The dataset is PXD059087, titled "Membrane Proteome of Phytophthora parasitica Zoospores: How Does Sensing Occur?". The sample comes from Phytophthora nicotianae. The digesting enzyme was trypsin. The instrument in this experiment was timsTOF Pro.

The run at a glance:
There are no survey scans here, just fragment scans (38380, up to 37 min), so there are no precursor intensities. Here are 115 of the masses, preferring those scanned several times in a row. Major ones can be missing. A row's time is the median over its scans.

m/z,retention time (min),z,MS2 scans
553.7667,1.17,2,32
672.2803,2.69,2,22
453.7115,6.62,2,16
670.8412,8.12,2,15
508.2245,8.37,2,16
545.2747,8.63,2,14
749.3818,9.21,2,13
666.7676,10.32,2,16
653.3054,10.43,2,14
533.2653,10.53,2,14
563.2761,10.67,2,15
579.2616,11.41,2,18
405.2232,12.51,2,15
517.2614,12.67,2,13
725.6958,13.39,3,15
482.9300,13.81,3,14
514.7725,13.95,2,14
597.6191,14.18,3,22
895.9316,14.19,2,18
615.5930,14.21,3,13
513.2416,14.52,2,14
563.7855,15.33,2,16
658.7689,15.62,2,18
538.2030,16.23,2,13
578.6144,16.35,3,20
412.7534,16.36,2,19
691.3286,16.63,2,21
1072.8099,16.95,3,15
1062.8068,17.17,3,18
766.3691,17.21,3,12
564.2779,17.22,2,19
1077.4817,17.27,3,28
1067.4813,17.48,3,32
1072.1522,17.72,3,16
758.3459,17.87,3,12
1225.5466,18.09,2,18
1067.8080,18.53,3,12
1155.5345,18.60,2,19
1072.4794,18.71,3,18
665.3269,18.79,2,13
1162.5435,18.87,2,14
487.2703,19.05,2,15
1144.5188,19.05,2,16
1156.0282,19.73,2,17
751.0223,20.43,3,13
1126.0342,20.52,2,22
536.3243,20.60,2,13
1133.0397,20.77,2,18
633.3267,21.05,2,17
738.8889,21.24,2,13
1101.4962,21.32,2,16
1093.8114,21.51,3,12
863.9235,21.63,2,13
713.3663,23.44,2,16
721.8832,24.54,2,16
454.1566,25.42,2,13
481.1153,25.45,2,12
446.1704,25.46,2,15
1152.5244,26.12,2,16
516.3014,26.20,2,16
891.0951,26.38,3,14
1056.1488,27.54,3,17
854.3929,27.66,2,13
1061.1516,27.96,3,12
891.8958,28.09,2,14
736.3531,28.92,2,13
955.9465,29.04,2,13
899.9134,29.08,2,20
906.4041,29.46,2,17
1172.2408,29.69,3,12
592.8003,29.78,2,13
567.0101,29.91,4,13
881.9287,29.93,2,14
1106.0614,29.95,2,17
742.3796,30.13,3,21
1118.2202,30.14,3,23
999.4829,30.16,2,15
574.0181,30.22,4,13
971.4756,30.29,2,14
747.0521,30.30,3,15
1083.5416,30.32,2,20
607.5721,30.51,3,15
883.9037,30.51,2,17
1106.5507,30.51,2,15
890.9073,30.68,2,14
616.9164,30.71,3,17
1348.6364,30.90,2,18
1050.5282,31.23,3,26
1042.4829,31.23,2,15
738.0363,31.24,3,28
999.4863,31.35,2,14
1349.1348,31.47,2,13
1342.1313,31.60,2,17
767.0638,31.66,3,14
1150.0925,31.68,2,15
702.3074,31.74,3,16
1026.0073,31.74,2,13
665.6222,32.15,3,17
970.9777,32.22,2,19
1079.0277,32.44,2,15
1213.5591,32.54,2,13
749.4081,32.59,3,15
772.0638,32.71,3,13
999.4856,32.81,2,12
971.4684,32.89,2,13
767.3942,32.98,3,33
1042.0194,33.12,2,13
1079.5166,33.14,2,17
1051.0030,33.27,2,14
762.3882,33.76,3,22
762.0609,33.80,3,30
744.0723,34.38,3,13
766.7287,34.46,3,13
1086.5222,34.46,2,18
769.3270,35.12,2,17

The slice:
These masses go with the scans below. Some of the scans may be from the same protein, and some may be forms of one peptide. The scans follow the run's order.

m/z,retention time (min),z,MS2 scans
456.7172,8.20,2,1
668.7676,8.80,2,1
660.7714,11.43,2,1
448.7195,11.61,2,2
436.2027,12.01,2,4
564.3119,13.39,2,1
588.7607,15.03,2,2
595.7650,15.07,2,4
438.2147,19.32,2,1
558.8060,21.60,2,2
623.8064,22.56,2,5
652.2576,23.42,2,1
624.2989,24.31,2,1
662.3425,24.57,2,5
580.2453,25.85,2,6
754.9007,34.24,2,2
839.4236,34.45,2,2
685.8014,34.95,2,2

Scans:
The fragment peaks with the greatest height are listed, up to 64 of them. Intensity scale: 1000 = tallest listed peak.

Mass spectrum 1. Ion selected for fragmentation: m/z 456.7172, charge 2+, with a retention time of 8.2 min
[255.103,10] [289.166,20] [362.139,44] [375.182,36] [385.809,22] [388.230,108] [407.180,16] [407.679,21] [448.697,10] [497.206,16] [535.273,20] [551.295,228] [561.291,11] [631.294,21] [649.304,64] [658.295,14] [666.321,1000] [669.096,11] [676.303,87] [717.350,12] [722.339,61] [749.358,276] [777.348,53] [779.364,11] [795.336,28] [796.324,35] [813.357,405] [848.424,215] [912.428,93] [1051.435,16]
Peptide matches:
1. VM[Oxidation]DYVNR | 99%
From: Clathrin heavy chain (L915_08423, W2GVQ7)
Fragment ions: y2 at 289.166, b3 at 362.139, y6-CH4SO++ at 375.182, y3 at 388.230, y6++ at 407.180, y4 at 551.295, y5 at 666.321, y6-CH4SO at 749.358, y6-NH3 at 796.324, y6 at 813.357, p at 912.428

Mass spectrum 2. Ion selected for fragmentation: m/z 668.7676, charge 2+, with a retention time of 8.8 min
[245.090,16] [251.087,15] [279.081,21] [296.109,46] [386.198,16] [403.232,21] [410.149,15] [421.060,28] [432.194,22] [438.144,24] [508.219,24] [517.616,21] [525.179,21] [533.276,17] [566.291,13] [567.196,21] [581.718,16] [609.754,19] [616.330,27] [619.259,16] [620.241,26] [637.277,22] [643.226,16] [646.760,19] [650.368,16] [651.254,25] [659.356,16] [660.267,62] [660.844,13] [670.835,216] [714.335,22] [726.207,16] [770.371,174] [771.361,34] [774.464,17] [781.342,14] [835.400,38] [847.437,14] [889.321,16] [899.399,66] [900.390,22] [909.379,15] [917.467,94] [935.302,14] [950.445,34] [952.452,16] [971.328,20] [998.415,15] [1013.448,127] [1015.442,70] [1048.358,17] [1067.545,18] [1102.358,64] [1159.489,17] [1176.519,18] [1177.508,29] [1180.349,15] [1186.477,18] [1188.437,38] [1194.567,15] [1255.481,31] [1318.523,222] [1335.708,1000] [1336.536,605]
Peptide matches:
1. C[Carbamidomethyl]YNEGM[Oxidation]YNAAK | 90%
From: Clathrin heavy chain (L915_08423, W2GVQ7)
Fragment ions: a2 at 296.109, y4-NH3 at 386.198, y4 at 403.232, a3 at 410.149, b3 at 438.144, y5 at 566.291, b4 at 567.196, p-NH3++ at 660.267, y7 at 770.371, y8-CH4SO at 835.400, y8 at 899.399, y9 at 1013.448, b8 at 1048.358, b9-NH3 at 1102.358, y10-NH3 at 1159.489, y10 at 1176.519, p at 1336.536

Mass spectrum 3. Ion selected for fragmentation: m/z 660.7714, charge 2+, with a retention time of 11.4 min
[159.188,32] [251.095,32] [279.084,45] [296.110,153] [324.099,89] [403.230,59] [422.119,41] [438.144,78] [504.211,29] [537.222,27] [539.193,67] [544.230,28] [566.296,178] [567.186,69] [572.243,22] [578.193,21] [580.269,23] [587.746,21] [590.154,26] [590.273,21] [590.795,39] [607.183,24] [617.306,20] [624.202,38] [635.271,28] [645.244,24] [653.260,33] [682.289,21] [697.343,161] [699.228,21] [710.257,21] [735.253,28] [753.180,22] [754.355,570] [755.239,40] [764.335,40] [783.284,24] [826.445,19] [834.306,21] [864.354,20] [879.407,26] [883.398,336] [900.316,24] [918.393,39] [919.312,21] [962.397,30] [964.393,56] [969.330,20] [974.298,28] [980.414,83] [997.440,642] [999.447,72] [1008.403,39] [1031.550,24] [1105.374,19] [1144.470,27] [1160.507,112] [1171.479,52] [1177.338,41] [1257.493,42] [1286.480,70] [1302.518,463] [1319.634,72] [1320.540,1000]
Compared with scan 2, the neutral mass is about 15.99 Da lighter. The peaks in common include that scan's b3, b4, y4 and y5. Moved by the same mass: that scan's y8 to 883.398, y9 to 997.440, y10 to 1160.507.
Peptide matches:
1. C[Carbamidomethyl]YNEGMYNAAK | 99%
From: Clathrin heavy chain (L915_08423, W2GVQ7)
Fragment ions: a2 at 296.110, b2 at 324.099, y4 at 403.230, b3 at 438.144, a4 at 539.193, y5 at 566.296, b4 at 567.186, y10-NH3++ at 572.243, b5-NH3 at 607.183, b5 at 624.202, y6 at 697.343, y7 at 754.355, b6 at 755.239, y8 at 883.398, y9-NH3 at 980.414, y9 at 997.440, y10 at 1160.507, p at 1320.540

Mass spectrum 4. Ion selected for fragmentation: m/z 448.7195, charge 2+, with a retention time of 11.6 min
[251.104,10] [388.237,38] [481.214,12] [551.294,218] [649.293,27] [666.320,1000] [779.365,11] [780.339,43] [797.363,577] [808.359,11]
Compared with scan 1, this peptide measures about 16.00 Da lighter. Recurring here: scan 1's y3, y4 and y5. Moved by the same mass: scan 1's y6 to 797.363.
Peptide matches:
1. VMDYVNR | 99%
From: Clathrin heavy chain (L915_08423, W2GVQ7)
Fragment ions: y3 at 388.237, y4 at 551.294, y5-NH3 at 649.293, y5 at 666.320, y6-H2O at 779.365, y6-NH3 at 780.339, y6 at 797.363

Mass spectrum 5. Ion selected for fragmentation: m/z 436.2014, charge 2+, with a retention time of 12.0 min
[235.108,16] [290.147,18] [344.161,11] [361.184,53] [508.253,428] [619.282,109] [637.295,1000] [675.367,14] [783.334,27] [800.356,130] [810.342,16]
Peptide matches:
1. AYEFADR | 99%
From: Clathrin heavy chain (L915_08423, W2GVQ7)
Fragment ions: b2 at 235.108, y2 at 290.147, y3-NH3 at 344.161, y3 at 361.184, y4 at 508.253, y5-H2O at 619.282, y5 at 637.295, y6-NH3 at 783.334, y6 at 800.356

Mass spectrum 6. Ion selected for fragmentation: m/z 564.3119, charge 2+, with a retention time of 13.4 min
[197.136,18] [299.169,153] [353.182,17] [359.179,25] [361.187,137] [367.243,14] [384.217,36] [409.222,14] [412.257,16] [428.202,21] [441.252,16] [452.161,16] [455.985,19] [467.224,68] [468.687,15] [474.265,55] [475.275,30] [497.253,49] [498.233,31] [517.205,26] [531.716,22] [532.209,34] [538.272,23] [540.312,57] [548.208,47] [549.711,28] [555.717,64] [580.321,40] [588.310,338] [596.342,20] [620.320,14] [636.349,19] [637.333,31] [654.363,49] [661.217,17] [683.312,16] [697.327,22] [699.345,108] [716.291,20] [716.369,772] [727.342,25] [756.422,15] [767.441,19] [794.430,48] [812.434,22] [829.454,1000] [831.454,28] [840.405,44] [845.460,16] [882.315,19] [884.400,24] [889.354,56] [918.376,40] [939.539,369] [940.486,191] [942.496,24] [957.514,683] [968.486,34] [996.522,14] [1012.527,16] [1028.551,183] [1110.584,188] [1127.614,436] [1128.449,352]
Peptide matches:
1. VAQIQNIGER | 99%
From: Clathrin heavy chain (L915_08423, W2GVQ7)
Fragment ions: b3 at 299.169, y3 at 361.187, b4 at 412.257, y4 at 474.265, b5 at 540.312, y5 at 588.310, b6-H2O at 636.349, b6-NH3 at 637.333, b6 at 654.363, y6-NH3 at 699.345, y6 at 716.369, b7 at 767.441, y7-NH3 at 812.434, y7 at 829.454, y8-NH3 at 940.486, y8 at 957.514, y9 at 1028.551, p at 1127.614

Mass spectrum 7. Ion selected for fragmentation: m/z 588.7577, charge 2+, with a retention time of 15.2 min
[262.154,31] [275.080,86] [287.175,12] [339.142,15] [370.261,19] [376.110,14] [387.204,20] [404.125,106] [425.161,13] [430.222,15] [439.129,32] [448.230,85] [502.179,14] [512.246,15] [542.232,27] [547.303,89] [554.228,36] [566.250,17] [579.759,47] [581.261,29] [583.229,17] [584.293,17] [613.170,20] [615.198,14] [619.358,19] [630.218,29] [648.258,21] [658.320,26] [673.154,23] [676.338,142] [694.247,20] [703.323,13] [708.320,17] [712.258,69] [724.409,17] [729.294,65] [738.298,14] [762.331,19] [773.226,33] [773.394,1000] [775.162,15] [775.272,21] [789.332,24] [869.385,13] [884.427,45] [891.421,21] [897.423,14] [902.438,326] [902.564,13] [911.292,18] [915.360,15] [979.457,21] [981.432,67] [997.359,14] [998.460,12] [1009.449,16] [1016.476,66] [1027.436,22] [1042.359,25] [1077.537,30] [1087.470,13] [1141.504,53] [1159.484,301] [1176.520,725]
Peptide matches:
1. C[Carbamidomethyl]NEPEVWSR | 99%
From: Clathrin heavy chain (L915_08423, W2GVQ7)
Fragment ions: y2 at 262.154, b2 at 275.080, y6++ at 387.204, b3 at 404.125, y3-H2O at 430.222, y3 at 448.230, y4 at 547.303, p-H2O++ at 579.759, b5 at 630.218, y5-H2O at 658.320, y5 at 676.338, b6-NH3 at 712.258, b6 at 729.294, y6 at 773.394, y7-H2O at 884.427, y7 at 902.438, b7 at 915.360, y8-H2O at 998.460, y8 at 1016.476

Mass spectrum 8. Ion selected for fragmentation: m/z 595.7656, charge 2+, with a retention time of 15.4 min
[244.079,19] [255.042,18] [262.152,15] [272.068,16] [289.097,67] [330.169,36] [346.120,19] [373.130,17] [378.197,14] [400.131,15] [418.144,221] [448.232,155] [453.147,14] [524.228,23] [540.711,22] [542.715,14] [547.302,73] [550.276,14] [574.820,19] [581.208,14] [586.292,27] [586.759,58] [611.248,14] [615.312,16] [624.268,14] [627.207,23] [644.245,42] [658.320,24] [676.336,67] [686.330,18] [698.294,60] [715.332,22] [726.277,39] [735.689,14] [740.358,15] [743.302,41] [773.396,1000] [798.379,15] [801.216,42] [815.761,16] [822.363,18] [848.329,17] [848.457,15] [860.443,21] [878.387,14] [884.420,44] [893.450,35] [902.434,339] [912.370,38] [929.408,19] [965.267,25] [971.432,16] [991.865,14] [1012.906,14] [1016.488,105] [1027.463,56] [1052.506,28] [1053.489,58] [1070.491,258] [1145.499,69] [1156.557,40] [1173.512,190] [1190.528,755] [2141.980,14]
Compared with scan 7, the neutral mass is about 14.02 Da heavier. The peaks in common include that scan's y2, y3, y4, y5, y6, y7 and y8. Moved by the same mass: scan 7's b2 to 289.097, b3 to 418.144, b5 to 644.245, b6 to 743.302.
Peptide matches:
1. C[Propionamide]NEPEVWSR | 90%
From: Clathrin heavy chain (L915_08423, W2GVQ7)
Fragment ions: y2 at 262.152, b2-NH3 at 272.068, b2 at 289.097, y6-H2O++ at 378.197, b3-H2O at 400.131, b3 at 418.144, y3 at 448.232, y4 at 547.302, p-H2O++ at 586.759, b5-NH3 at 627.207, b5 at 644.245, y5-H2O at 658.320, y5 at 676.336, b6-NH3 at 726.277, b6 at 743.302, y6 at 773.396, y7-H2O at 884.420, y7 at 902.434, b7-NH3 at 912.370, y8 at 1016.488, p at 1190.528

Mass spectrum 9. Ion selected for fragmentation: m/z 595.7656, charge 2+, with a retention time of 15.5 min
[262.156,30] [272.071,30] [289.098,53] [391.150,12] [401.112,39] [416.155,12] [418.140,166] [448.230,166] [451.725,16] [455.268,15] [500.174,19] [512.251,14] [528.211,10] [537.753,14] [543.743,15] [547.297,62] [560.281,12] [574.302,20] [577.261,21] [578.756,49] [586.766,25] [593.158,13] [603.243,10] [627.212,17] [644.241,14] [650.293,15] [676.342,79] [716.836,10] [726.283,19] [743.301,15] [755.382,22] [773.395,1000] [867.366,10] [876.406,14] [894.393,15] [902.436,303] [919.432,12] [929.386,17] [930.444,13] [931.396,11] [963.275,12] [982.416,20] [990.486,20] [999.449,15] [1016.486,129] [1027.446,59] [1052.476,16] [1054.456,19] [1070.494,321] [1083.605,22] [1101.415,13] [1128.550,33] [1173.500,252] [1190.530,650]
Same precursor as scan 8 and at about the same time. The peaks in common include scan 8's b6, y2, y3, y4, y5, y6, y7 and y8.
Peptide matches:
1. C[Propionamide]NEPEVWSR | 90%
From: Clathrin heavy chain (L915_08423, W2GVQ7)
Fragment ions: y2 at 262.156, b2-NH3 at 272.071, b2 at 289.098, b3-NH3 at 401.112, b3 at 418.140, y3 at 448.230, y7++ at 451.725, internal PEVW at 512.251, y4 at 547.297, p-H2O++ at 586.766, b5-NH3 at 627.212, b5 at 644.241, y5 at 676.342, b6-NH3 at 726.283, b6 at 743.301, y6-H2O at 755.382, y6 at 773.395, y7 at 902.436, b7 at 929.386, y8-NH3 at 999.449, y8 at 1016.486, p at 1190.530

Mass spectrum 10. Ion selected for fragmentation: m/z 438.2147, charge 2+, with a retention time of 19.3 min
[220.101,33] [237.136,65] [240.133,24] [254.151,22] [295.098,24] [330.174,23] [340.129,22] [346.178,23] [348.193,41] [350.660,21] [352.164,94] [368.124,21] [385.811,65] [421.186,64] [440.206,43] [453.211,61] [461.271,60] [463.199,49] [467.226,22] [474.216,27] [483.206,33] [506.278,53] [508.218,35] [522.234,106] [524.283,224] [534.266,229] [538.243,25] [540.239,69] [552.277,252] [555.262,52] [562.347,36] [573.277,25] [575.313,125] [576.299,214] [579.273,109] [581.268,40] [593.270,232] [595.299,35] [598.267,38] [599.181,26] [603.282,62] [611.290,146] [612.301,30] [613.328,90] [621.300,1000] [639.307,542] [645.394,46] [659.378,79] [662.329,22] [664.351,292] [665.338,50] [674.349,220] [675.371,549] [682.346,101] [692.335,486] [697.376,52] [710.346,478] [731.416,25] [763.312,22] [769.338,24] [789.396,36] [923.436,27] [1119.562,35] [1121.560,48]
Peptide matches:
1. VHDSLSAF | 95%
From: Clathrin heavy chain (L915_08423, W2GVQ7)
Fragment ions: b4++ at 220.101, b2 at 237.136, b3 at 352.164, b4-H2O at 421.186, internal HDSL at 453.211, a5 at 524.283, b5-H2O at 534.266, b5 at 552.277, b6-H2O at 621.300, b6 at 639.307, b7-H2O at 692.335, b7 at 710.346

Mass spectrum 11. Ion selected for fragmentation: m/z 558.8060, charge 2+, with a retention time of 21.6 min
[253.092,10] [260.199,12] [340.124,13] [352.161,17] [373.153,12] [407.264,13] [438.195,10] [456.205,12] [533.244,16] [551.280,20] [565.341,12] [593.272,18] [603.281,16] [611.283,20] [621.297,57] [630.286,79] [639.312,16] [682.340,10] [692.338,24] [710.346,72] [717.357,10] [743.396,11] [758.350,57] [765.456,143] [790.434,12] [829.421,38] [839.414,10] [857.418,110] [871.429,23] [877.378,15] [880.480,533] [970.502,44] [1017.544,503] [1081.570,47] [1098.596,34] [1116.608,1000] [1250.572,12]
Compared with scan 10, this peptide measures about 241.18 Da heavier. Recurring here: that scan's b3, b6 and b7.
Peptide matches:
1. VHDSLSAFIK | 99%
From: Clathrin heavy chain (L915_08423, W2GVQ7)
Fragment ions: internal HD at 253.092, y2 at 260.199, internal HDS at 340.124, b3 at 352.161, y3 at 407.264, y5 at 565.341, b6-H2O at 621.297, b6 at 639.312, b7-H2O at 692.338, b7 at 710.346, y7 at 765.456, a8 at 829.421, b8-H2O at 839.414, b8 at 857.418, y8 at 880.480, b9 at 970.502, y9 at 1017.544, p at 1116.608

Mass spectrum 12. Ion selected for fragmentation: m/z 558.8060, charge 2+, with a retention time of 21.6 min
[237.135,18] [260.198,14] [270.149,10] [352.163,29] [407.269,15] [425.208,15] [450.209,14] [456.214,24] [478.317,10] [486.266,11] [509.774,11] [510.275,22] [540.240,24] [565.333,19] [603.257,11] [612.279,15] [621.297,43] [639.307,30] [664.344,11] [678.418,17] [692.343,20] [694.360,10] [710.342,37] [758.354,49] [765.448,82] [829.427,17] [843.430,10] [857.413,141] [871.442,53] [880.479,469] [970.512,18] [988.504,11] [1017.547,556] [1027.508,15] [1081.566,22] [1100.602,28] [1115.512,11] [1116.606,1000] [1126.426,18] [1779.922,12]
Same precursor as scan 11 and at about the same time. Recurring here: that scan's b8, b9, y2, y3, y5, y7, y8 and y9.
Peptide matches:
1. VHDSLSAFIK | 99%
From: Clathrin heavy chain (L915_08423, W2GVQ7)
Fragment ions: b2 at 237.135, y2 at 260.198, b3 at 352.163, y3 at 407.269, y5 at 565.333, b6-H2O at 621.297, b6 at 639.307, y6 at 678.418, b7-H2O at 692.343, b7 at 710.342, y7 at 765.448, a8 at 829.427, b8 at 857.413, y8 at 880.479, b9 at 970.512, y9 at 1017.547, p at 1116.606

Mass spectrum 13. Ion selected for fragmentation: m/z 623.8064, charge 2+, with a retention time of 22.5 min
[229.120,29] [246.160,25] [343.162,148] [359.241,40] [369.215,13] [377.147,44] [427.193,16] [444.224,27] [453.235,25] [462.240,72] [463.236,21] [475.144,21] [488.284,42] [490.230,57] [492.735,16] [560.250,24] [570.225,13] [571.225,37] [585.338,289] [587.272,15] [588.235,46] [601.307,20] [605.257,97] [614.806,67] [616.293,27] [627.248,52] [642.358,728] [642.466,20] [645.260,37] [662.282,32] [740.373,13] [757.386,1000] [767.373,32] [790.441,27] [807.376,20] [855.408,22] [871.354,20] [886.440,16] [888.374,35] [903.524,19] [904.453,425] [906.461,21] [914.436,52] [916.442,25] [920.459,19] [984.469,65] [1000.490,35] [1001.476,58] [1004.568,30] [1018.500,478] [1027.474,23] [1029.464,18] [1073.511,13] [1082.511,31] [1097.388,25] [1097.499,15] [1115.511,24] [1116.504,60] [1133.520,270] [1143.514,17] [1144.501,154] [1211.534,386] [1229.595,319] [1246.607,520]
Peptide matches:
1. LDNFDGPEIAR | 99%
From: Clathrin heavy chain (L915_08423, W2GVQ7)
Fragment ions: b2 at 229.120, y2 at 246.160, b3 at 343.162, y3 at 359.241, internal DNF at 377.147, y4 at 488.284, b4 at 490.230, y5 at 585.338, b5-NH3 at 588.235, b5 at 605.257, p-H2O++ at 614.806, y6 at 642.358, b6-NH3 at 645.260, b6 at 662.282, y7 at 757.386, b8-NH3 at 871.354, y8-H2O at 886.440, b8 at 888.374, y8 at 904.453, y9-H2O at 1000.490, y9 at 1018.500, y10-H2O at 1115.511, y10-NH3 at 1116.504, y10 at 1133.520, p at 1246.607

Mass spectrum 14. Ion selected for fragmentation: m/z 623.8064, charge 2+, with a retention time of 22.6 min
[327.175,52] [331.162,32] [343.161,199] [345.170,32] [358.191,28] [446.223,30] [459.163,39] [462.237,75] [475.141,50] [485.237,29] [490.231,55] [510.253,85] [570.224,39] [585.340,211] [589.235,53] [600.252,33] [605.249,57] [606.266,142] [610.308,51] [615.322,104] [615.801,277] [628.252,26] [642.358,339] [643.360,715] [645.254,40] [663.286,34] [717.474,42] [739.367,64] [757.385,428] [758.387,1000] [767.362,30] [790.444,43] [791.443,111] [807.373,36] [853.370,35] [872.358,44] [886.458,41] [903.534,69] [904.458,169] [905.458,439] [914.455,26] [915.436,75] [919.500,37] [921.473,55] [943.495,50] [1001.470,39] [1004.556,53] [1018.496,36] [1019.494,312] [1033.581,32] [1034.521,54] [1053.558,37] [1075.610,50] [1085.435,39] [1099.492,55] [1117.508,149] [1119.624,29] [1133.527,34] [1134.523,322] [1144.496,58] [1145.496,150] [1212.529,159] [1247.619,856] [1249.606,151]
The same precursor as scan 13 and at about the same time. The peaks in common include scan 13's b4, b5, y5, y6, y7, y8, y9 and y10.
Peptide matches:
1. LDNFDGPEIAR | 99%
From: Clathrin heavy chain (L915_08423, W2GVQ7)
Fragment ions: b3 at 343.161, a4 at 462.237, b4 at 490.231, y5 at 585.340, b5 at 605.249, y6 at 642.358, b6-NH3 at 645.254, y7-H2O at 739.367, y7 at 757.385, y8 at 904.458, b9 at 1001.470, y9 at 1018.496, y10 at 1133.527

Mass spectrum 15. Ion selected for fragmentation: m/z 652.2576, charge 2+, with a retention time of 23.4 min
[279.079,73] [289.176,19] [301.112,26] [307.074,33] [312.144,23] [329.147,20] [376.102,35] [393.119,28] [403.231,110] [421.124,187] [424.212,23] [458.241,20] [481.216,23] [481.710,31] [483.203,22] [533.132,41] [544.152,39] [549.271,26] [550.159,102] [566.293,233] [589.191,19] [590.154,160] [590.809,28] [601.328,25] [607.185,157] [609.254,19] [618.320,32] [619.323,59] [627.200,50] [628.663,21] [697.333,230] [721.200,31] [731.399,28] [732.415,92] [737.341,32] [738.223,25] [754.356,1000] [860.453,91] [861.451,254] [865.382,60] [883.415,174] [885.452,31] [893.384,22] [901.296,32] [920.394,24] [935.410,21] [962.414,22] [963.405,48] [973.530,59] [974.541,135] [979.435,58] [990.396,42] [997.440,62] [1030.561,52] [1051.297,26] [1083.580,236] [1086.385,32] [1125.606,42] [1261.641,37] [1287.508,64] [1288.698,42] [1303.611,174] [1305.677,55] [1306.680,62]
Against scan 3, this peptide measures about 17.03 Da lighter. The peaks in common include that scan's y4, y5, y6, y7, y8 and y9. Shifted by that mass: that scan's b2 to 307.074, b3 to 421.124, b4 to 550.159, b5 to 607.185, b6 to 738.223.
Peptide matches:
1. C[Pyro-carbamidomethyl]YNEGMYNAAK | 75%
From: Clathrin heavy chain (L915_08423, W2GVQ7), if the peptide is right
Fragment ions: a2 at 279.079, internal NEG at 301.112, b2 at 307.074, a3 at 393.119, y4 at 403.231, b3 at 421.124, b4-NH3 at 533.132, y5-NH3 at 549.271, b4 at 550.159, y5 at 566.293, b5-NH3 at 590.154, b5 at 607.185, y6 at 697.333, b6-NH3 at 721.200, y7-NH3 at 737.341, b6 at 738.223, y7 at 754.356, y8-H2O at 865.382, y8 at 883.415, b7 at 901.296, y9-H2O at 979.435, y9 at 997.440, b9 at 1086.385

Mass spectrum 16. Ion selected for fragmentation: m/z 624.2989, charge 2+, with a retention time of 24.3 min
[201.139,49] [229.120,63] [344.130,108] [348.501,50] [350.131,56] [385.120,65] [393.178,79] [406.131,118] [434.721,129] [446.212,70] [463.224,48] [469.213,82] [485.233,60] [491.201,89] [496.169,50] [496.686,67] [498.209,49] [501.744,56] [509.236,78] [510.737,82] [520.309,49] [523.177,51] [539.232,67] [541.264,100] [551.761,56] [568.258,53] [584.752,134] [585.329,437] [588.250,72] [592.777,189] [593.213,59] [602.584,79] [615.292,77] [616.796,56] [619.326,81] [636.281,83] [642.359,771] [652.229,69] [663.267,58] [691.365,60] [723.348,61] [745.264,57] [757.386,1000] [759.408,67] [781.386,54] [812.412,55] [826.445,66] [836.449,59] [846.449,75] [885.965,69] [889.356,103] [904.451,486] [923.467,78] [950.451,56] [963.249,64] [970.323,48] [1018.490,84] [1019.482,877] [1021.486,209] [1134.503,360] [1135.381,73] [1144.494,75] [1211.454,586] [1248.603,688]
Relative to scan 13, the neutral mass is about 0.98 Da heavier. The peaks in common include that scan's b2, y5, y6, y7 and y8. Moved by the same mass: that scan's b6 to 663.267, b8 to 889.356, y9 to 1019.482, y10 to 1134.503.
Peptide matches:
1. LDN[Deamidated]FDGPEIAR | 99%
From: Clathrin heavy chain (L915_08423, W2GVQ7)
Fragment ions: b2 at 229.120, y5 at 585.329, p-H2O++ at 615.292, y6 at 642.359, b6 at 663.267, y7 at 757.386, b8 at 889.356, y8 at 904.451, y9 at 1019.482, y10 at 1134.503

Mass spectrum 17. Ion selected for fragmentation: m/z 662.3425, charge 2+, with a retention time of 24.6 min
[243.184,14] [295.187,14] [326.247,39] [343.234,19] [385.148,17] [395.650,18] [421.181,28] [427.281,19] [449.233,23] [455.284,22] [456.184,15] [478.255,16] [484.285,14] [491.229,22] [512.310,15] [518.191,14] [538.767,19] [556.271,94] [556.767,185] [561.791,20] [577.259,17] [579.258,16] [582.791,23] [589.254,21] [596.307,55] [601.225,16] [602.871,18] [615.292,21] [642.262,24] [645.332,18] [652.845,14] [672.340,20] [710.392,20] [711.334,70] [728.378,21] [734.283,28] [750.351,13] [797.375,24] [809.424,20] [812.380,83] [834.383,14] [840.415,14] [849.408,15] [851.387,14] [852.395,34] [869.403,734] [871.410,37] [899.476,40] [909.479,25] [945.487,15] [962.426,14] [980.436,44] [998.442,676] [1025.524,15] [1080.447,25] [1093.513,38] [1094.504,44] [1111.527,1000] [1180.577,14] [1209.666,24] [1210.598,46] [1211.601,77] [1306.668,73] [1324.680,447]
Peptide matches:
1. IVLQ[Deamidated]GTDFSTNK | 99%
From: Clathrin heavy chain (L915_08423, W2GVQ7)
Fragment ions: b3 at 326.247, y4 at 449.233, b4 at 455.284, b5 at 512.310, y10++ at 556.271, y5 at 596.307, y6 at 711.334, b7 at 728.378, y7 at 812.380, y8-H2O at 851.387, y8 at 869.403, y9-H2O at 980.436, y9 at 998.442, y10-H2O at 1093.513, y10-NH3 at 1094.504, y10 at 1111.527, y11 at 1210.598

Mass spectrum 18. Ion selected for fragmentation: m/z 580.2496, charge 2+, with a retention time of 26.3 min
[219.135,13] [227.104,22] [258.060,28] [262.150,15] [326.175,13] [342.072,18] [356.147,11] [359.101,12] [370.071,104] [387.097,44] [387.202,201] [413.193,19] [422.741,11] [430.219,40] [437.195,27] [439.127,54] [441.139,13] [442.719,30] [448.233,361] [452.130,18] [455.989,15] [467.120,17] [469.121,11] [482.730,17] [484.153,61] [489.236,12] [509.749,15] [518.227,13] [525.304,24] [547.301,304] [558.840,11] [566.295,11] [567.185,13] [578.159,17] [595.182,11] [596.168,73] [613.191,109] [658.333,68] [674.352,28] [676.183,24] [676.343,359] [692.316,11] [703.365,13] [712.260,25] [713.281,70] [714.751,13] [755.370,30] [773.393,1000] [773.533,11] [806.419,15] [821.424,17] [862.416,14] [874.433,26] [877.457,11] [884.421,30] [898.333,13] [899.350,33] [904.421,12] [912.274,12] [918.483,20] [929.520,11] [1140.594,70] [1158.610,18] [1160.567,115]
Against scan 7, this peptide measures about 17.02 Da lighter. Shared peaks include scan 7's y2, y3, y4, y5, y6 and y6++. Shifted by that mass: that scan's b5 to 613.191, b7 to 898.333.
Peptide matches:
1. C[Carbamidomethyl]N[Ammonia-loss]EPEVWSR | 75%
From: Clathrin heavy chain (L915_08423, W2GVQ7), if the peptide is right
Fragment ions: internal EP at 227.104, y2 at 262.150, internal EPE at 356.147, a3 at 359.101, b3-NH3 at 370.071, b3 at 387.097, y6++ at 387.202, y3-H2O at 430.219, y7-H2O++ at 442.719, y3 at 448.233, b4-NH3 at 467.120, b4 at 484.153, y4 at 547.301, b5-H2O at 595.182, b5-NH3 at 596.168, b5 at 613.191, y5-H2O at 658.333, y5 at 676.343, b6 at 712.260, y6-H2O at 755.370, y6 at 773.393, y7-H2O at 884.421, b7 at 898.333

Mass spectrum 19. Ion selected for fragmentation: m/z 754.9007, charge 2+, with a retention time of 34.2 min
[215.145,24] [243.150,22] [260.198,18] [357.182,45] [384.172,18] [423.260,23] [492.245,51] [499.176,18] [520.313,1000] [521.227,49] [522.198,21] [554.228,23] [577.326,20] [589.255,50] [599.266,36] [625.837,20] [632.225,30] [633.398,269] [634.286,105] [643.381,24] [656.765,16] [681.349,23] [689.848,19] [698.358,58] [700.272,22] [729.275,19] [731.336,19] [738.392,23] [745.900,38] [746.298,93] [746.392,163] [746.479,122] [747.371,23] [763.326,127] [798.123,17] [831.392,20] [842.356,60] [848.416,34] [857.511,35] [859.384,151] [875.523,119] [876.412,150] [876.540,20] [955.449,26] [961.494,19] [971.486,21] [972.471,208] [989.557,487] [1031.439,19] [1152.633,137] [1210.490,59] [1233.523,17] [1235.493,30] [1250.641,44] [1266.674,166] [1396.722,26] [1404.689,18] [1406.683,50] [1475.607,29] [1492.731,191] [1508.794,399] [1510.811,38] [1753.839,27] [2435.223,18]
Peptide matches:
1. IENYNELIPYLK | 99%
From: Clathrin heavy chain (L915_08423, W2GVQ7)
Fragment ions: y2 at 260.198, b3 at 357.182, y3 at 423.260, y4 at 520.313, y5 at 633.398, b5 at 634.286, y11-NH3++ at 689.848, y11++ at 698.358, p-H2O++ at 745.900, b6-NH3 at 746.298, p-NH3++ at 746.392, y6 at 746.479, b6 at 763.326, a7 at 848.416, y7-H2O at 857.511, b7-NH3 at 859.384, y7 at 875.523, b7 at 876.412, b8-H2O at 971.486, b8-NH3 at 972.471, y8 at 989.557, y9 at 1152.633, y10 at 1266.674, p at 1508.794

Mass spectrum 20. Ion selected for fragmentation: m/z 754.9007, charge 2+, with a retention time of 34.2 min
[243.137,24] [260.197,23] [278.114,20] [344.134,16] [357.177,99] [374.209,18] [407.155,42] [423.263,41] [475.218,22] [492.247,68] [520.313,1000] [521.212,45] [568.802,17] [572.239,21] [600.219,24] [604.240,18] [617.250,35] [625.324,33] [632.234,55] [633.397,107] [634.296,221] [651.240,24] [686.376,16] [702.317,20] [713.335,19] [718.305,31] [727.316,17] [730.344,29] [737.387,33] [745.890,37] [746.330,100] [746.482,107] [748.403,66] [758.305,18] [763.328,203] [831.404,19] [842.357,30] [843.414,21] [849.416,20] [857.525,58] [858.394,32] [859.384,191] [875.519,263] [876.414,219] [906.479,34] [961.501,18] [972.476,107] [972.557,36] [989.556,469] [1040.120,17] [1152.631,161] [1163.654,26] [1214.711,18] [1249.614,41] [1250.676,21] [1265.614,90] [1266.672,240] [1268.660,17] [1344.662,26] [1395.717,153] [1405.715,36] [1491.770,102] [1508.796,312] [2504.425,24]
The same precursor as scan 19 and at about the same time. Recurring here: that scan's y2, y3, y4, y5, y6, y7, y9 and y10.
Peptide matches:
1. IENYNELIPYLK | 99%
From: Clathrin heavy chain (L915_08423, W2GVQ7)
Fragment ions: b2 at 243.137, y2 at 260.197, internal NY at 278.114, b3 at 357.177, internal IPY at 374.209, internal ENY at 407.155, y3 at 423.263, y4 at 520.313, b5-NH3 at 617.250, y10-NH3++ at 625.324, y5 at 633.397, y6 at 746.482, b6 at 763.328, b7-H2O at 858.394, b7-NH3 at 859.384, y7 at 875.519, b7 at 876.414, b8-NH3 at 972.476, y9 at 1152.631, b10 at 1249.614, y10 at 1266.672, y11 at 1395.717, p at 1508.796

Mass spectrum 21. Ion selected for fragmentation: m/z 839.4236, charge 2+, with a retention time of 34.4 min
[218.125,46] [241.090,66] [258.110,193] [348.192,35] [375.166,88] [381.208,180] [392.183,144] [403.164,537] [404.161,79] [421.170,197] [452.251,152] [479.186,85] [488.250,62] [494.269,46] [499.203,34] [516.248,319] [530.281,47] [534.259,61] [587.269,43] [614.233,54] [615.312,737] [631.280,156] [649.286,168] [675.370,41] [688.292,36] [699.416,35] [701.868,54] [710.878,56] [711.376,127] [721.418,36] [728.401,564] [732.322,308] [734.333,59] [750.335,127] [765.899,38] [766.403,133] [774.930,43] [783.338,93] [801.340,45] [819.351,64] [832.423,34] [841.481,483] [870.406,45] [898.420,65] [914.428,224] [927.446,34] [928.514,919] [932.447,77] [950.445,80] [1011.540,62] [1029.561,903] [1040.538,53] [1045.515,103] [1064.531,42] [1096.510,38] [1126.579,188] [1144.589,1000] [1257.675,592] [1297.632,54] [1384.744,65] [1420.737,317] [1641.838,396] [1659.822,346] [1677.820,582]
Peptide matches:
1. EQYLDTSLIYAYAK | 99%
From: Clathrin heavy chain (L915_08423, W2GVQ7)
Fragment ions: b2 at 258.110, internal IYA at 348.192, y3 at 381.208, internal YLD at 392.183, b3-H2O at 403.164, b3 at 421.170, y4 at 452.251, b4-H2O at 516.248, b4 at 534.259, y5 at 615.312, b5-H2O at 631.280, b5 at 649.286, y12-H2O++ at 701.868, y12++ at 710.878, y6-NH3 at 711.376, y6 at 728.401, b6-H2O at 732.322, b6 at 750.335, y13-H2O++ at 765.899, b7-H2O at 819.351, y7 at 841.481, y8 at 928.514, b8-H2O at 932.447, b8 at 950.445, y9-H2O at 1011.540, y9 at 1029.561, b9-H2O at 1045.515, y10-H2O at 1126.579, y10 at 1144.589, y11 at 1257.675, b11 at 1297.632, y12 at 1420.737

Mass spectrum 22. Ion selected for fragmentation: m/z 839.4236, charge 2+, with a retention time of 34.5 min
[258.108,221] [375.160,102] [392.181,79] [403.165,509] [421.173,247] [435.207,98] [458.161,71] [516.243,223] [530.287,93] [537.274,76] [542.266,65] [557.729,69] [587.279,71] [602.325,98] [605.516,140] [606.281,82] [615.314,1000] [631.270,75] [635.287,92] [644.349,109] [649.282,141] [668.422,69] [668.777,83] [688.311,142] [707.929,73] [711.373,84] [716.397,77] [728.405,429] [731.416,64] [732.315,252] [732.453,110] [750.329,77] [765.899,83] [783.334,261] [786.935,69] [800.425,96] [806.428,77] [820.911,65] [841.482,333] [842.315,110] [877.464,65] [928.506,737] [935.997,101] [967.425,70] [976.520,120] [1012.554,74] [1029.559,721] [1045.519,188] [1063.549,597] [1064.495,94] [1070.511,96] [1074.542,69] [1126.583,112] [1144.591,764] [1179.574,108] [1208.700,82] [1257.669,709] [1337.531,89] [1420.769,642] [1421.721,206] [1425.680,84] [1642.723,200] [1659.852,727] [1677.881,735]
Same precursor as scan 21 and at about the same time. Shared peaks include that scan's b6, y5, y6, y7, y8, y9, y10 and y11.
Peptide matches:
1. EQYLDTSLIYAYAK | 99%
From: Clathrin heavy chain (L915_08423, W2GVQ7)
Fragment ions: b2 at 258.108, internal YLD at 392.181, b3-H2O at 403.165, b3 at 421.173, b4-H2O at 516.243, y5 at 615.314, b5-H2O at 631.270, b5 at 649.282, y6-NH3 at 711.373, y6 at 728.405, b6-H2O at 732.315, b6 at 750.329, y13-H2O++ at 765.899, y7 at 841.482, y8 at 928.506, y9 at 1029.559, b9-H2O at 1045.519, y10-H2O at 1126.583, y10 at 1144.591, y11 at 1257.669

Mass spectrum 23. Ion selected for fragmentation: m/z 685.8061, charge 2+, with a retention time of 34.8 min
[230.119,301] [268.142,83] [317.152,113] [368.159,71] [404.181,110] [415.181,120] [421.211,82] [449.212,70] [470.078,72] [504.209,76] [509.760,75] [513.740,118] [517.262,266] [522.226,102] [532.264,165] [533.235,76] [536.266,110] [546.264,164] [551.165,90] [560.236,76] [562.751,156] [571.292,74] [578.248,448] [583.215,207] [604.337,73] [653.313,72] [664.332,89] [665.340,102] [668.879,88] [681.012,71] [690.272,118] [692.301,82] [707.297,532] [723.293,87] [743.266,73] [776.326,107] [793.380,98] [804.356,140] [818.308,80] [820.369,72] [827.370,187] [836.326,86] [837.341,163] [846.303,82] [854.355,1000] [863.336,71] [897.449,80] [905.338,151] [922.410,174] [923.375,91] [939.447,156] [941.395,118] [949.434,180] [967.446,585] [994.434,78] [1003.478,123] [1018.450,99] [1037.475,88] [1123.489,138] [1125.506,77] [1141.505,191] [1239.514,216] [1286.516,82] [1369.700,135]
Peptide matches:
1. YGDLEEFISSPN | 99%
From: Clathrin heavy chain (L915_08423, W2GVQ7)
Fragment ions: y4 at 404.181, internal GDLE at 415.181, a4 at 421.211, b4 at 449.212, y5 at 517.262, b5-H2O at 560.236, b5 at 578.248, y6 at 664.332, b6 at 707.297, y7 at 793.380, b7 at 854.355, y8 at 922.410, a8 at 939.447, b8-H2O at 949.434, b8 at 967.446, b10-H2O at 1123.489, b10 at 1141.505

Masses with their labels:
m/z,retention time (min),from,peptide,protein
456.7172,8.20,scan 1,VM[Oxidation]DYVNR,Clathrin heavy chain (W2GVQ7)
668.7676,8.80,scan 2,C[Carbamidomethyl]YNEGM[Oxidation]YNAAK,Clathrin heavy chain (W2GVQ7)
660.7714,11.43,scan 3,C[Carbamidomethyl]YNEGMYNAAK,Clathrin heavy chain (W2GVQ7)
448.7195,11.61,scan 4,VMDYVNR,Clathrin heavy chain (W2GVQ7)
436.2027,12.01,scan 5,AYEFADR,Clathrin heavy chain (W2GVQ7)
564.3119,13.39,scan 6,VAQIQNIGER,Clathrin heavy chain (W2GVQ7)
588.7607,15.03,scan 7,C[Carbamidomethyl]NEPEVWSR,Clathrin heavy chain (W2GVQ7)
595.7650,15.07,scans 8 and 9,C[Propionamide]NEPEVWSR,Clathrin heavy chain (W2GVQ7)
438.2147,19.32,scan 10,VHDSLSAF,Clathrin heavy chain (W2GVQ7)
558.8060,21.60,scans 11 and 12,VHDSLSAFIK,Clathrin heavy chain (W2GVQ7)
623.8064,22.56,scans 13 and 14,LDNFDGPEIAR,Clathrin heavy chain (W2GVQ7)
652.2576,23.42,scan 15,C[Pyro-carbamidomethyl]YNEGMYNAAK (uncertain),"Clathrin heavy chain (W2GVQ7), if the peptide is right"
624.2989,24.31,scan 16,LDN[Deamidated]FDGPEIAR,Clathrin heavy chain (W2GVQ7)
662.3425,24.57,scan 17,IVLQ[Deamidated]GTDFSTNK,Clathrin heavy chain (W2GVQ7)
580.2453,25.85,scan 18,C[Carbamidomethyl]N[Ammonia-loss]EPEVWSR (uncertain),"Clathrin heavy chain (W2GVQ7), if the peptide is right"
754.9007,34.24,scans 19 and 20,IENYNELIPYLK,Clathrin heavy chain (W2GVQ7)
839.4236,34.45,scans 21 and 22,EQYLDTSLIYAYAK,Clathrin heavy chain (W2GVQ7)
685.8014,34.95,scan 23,YGDLEEFISSPN,Clathrin heavy chain (W2GVQ7)

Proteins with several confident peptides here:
- Scans 1, 2, 3, 4, 5, 6, 7, 8, 9, 10, 11, 12, 13, 14, 16, 17, 19, 20, 21, 22 and 23: 12 peptides of Clathrin heavy chain (L915_08423, W2GVQ7). These scans cover residues 1025-1036, 1054-1071, 1111-1126, 1137-1146, 1163-1174, 1182-1195 and 1199-1231 of its 1719 residues. Scans 15 and 18 may belong here too.